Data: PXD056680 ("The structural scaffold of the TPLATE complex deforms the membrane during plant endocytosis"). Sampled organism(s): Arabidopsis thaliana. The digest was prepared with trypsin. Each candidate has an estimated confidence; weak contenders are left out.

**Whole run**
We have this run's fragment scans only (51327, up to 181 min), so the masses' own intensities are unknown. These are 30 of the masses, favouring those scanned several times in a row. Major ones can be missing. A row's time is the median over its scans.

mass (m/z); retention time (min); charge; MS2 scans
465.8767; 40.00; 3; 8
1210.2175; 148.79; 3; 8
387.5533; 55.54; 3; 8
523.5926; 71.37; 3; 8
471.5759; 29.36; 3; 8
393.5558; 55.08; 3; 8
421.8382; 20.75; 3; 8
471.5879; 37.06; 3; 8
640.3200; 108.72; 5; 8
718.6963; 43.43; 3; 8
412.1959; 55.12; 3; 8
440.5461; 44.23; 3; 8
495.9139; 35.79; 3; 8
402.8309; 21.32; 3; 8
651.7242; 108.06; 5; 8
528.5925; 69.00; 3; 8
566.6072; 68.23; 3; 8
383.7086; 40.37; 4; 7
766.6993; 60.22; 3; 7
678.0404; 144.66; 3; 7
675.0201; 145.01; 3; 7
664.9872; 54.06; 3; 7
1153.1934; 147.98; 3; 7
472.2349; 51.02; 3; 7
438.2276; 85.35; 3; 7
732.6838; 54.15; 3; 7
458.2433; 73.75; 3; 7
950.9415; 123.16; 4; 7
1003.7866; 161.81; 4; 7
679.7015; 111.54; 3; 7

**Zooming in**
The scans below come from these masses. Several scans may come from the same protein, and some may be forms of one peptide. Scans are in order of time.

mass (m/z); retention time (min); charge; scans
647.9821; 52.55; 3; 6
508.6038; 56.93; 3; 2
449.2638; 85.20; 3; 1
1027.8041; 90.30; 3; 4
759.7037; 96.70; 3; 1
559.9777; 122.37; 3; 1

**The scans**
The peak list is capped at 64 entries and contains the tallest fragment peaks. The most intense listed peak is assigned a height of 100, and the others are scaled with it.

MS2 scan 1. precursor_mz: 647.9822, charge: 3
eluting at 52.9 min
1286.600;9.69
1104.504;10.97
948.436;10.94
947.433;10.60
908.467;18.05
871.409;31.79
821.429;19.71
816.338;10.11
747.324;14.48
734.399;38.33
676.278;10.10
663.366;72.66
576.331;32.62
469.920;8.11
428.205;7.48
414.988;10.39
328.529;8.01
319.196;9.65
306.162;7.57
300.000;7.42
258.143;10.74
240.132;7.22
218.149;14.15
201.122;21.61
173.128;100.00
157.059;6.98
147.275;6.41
Interpreted peaks:
ion	m/z
y2	218.149
y3	319.196
y6	576.331
y7	663.366
y8	734.399
y9	821.429
y10	908.467
y14	1286.600
y18²⁺	871.409
b2	201.122
b3	258.143
b9	947.433
b3-H2O	240.132
b16-NH3²⁺	747.324
a2	173.128
b9 M+1	948.436
Sequences that fit:
- SLGNFHGYASSSASGSLTAK, probability 99%

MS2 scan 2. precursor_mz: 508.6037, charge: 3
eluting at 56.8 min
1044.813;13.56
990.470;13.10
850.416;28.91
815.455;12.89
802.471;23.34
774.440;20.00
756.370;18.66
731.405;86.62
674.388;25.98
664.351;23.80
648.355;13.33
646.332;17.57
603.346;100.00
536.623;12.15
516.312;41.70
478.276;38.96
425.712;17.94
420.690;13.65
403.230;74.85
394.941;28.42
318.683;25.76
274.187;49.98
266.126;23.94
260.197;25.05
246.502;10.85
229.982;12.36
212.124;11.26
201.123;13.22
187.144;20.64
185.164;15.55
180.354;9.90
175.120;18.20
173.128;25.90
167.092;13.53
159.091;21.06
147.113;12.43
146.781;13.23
Interpreted peaks:
ion	m/z
y1	175.120
y2	274.187
y3	403.230
y4	516.312
y5	603.346
y6	674.388
y7	731.405
b4	478.276
b5	664.351
b7	850.416
b7²⁺	425.712
b9-H2O	990.470
a2	185.164
int(SL-CO)	173.128
int(SL)	201.123
int(HQ)	266.126
W immonium	159.091
Sequences that fit:
- IVHQWEGASLEVR, probability 99%

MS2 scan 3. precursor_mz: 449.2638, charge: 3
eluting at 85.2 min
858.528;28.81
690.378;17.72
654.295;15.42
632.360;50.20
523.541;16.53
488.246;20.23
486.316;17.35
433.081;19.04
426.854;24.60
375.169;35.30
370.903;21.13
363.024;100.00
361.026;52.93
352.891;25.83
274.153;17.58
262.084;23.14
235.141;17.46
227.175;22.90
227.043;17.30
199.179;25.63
Interpreted peaks:
ion	m/z
y5	632.360
y7	858.528
y8²⁺	486.316
b2	262.084
b3	375.169
b4	488.246
Sequences that fit:
- TC[Carbamidomethyl]LLLLEEVKK, probability 90%

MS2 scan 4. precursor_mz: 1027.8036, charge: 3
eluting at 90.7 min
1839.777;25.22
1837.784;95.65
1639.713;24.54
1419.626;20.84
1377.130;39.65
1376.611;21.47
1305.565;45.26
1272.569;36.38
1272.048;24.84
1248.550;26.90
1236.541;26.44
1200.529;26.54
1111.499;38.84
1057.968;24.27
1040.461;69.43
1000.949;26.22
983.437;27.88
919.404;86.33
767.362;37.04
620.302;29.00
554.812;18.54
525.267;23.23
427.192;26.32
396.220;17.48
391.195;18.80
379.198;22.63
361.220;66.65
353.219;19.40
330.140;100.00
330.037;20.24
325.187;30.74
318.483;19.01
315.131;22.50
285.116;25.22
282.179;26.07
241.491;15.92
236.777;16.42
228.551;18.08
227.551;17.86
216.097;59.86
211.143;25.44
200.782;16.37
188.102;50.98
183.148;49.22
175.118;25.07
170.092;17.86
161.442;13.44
Interpreted peaks:
ion	m/z
y1	175.118
y3	361.220
y6	620.302
y7	767.362
y9	983.437
y10	1040.461
y11	1111.499
y12	1248.550
y13	1305.565
y14	1419.626
y16	1639.713
y18	1837.784
y18²⁺	919.404
y19²⁺	1000.949
y20²⁺	1057.968
y23²⁺	1200.529
y27²⁺	1376.611
b2	216.097
b3	330.140
b4	427.192
a2	188.102
int(PI-CO)	183.148
int(PI)	211.143
int(PIA)	282.179
int(AAGD)	315.131
int(NPI)	325.187
int(PIAA)	353.219
int(INY)	391.195
int(ANPI)	396.220
int(PIAAGD)	525.267
Sequences that fit:
- [Carbamidomethyl]-SANPIAAGDINYPTGYNGHAGSEFGSDVSR, probability 70%

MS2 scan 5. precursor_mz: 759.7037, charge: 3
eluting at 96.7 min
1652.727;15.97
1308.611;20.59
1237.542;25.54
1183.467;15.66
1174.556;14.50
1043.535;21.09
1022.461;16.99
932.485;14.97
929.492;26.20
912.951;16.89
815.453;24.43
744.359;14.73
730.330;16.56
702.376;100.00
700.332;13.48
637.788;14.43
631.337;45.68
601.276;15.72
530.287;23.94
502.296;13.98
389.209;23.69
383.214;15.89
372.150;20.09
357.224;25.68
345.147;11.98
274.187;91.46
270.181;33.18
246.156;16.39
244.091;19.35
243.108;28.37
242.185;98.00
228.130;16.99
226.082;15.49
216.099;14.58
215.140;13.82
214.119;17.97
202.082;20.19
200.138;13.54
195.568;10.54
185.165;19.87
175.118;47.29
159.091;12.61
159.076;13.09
Interpreted peaks:
ion	m/z
y1	175.118
y2	274.187
y3	389.209
y4	502.296
y5	631.337
y6	702.376
y7	815.453
y8	929.492
y9	1043.535
b2	202.082
b4-H2O	372.150
int(SA)	159.076
int(TL)	215.140
Sequences that fit:
- SNSTLNGLDSSSANNLAELDVR, probability 90%

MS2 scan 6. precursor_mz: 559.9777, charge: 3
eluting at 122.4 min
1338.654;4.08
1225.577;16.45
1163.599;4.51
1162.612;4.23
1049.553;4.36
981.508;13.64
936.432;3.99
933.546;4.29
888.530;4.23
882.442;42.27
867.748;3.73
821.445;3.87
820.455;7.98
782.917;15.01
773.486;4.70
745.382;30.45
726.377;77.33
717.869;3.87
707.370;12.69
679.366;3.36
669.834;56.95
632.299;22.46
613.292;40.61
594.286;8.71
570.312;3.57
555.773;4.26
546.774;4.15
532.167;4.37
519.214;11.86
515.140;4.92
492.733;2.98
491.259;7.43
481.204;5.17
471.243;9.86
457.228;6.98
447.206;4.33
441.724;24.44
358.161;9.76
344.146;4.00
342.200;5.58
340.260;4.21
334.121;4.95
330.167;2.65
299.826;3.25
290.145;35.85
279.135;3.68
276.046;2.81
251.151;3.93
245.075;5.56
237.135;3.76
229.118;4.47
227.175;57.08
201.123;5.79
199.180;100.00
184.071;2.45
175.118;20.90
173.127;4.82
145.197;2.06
Interpreted peaks:
ion	m/z
y1	175.118
y2	290.145
y4	519.214
y5	632.299
y6	745.382
y7	882.442
y7²⁺	441.724
y8	981.508
y8²⁺	491.259
y9²⁺	555.773
y10	1225.577
y10²⁺	613.292
y11	1338.654
y11²⁺	669.834
y12²⁺	726.377
y13²⁺	782.917
b2	227.175
b3	340.260
b8	933.546
y9-H2O²⁺	546.774
y12-NH3²⁺	717.869
a2	199.180
int(ID-CO)	201.123
int(ID)	229.118
int(VH)	237.135
int(DE)	245.075
int(HL)	251.151
int(IID)	342.200
int(DEV)	344.146
int(IDE)	358.161
int(IDEV)	457.228
int(IIDE)	471.243
int(DEVH)	481.204
Sequences that fit:
- LLIIDEVHLLNDDR, probability 99%

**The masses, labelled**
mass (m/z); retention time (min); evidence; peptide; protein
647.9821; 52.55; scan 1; SLGNFHGYASSSASGSLTAK; Protein kinase domain-containing protein (A0A5S9UQU0)
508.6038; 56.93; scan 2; IVHQWEGASLEVR; BRR2C
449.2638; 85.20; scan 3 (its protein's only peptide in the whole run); TC[Carbamidomethyl]LLLLEEVKK; At3g04130 (rests on one peptide)
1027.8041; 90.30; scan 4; [Carbamidomethyl]-SANPIAAGDINYPTGYNGHAGSEFGSDVSR (uncertain); Protein kinase domain-containing protein (A0A5S9UQU0), if the peptide is right
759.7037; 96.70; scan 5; SNSTLNGLDSSSANNLAELDVR; Protein kinase domain-containing protein (A0A5S9UQU0)
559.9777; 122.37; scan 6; LLIIDEVHLLNDDR; BRR2C

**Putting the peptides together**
- Scans 1 and 5: 2 peptides of Protein kinase domain-containing protein (At1g16270, A0A5S9UQU0). These scans cover residues 145-164 and 300-321 of its 1147 residues. Scan 4 may belong here too.
- Scans 2 and 6: 2 peptides of DExH-box ATP-dependent RNA helicase DExH14 (BRR2C, Q9FNQ1). These scans cover residues 122-134 and 637-650 of its 2157 residues.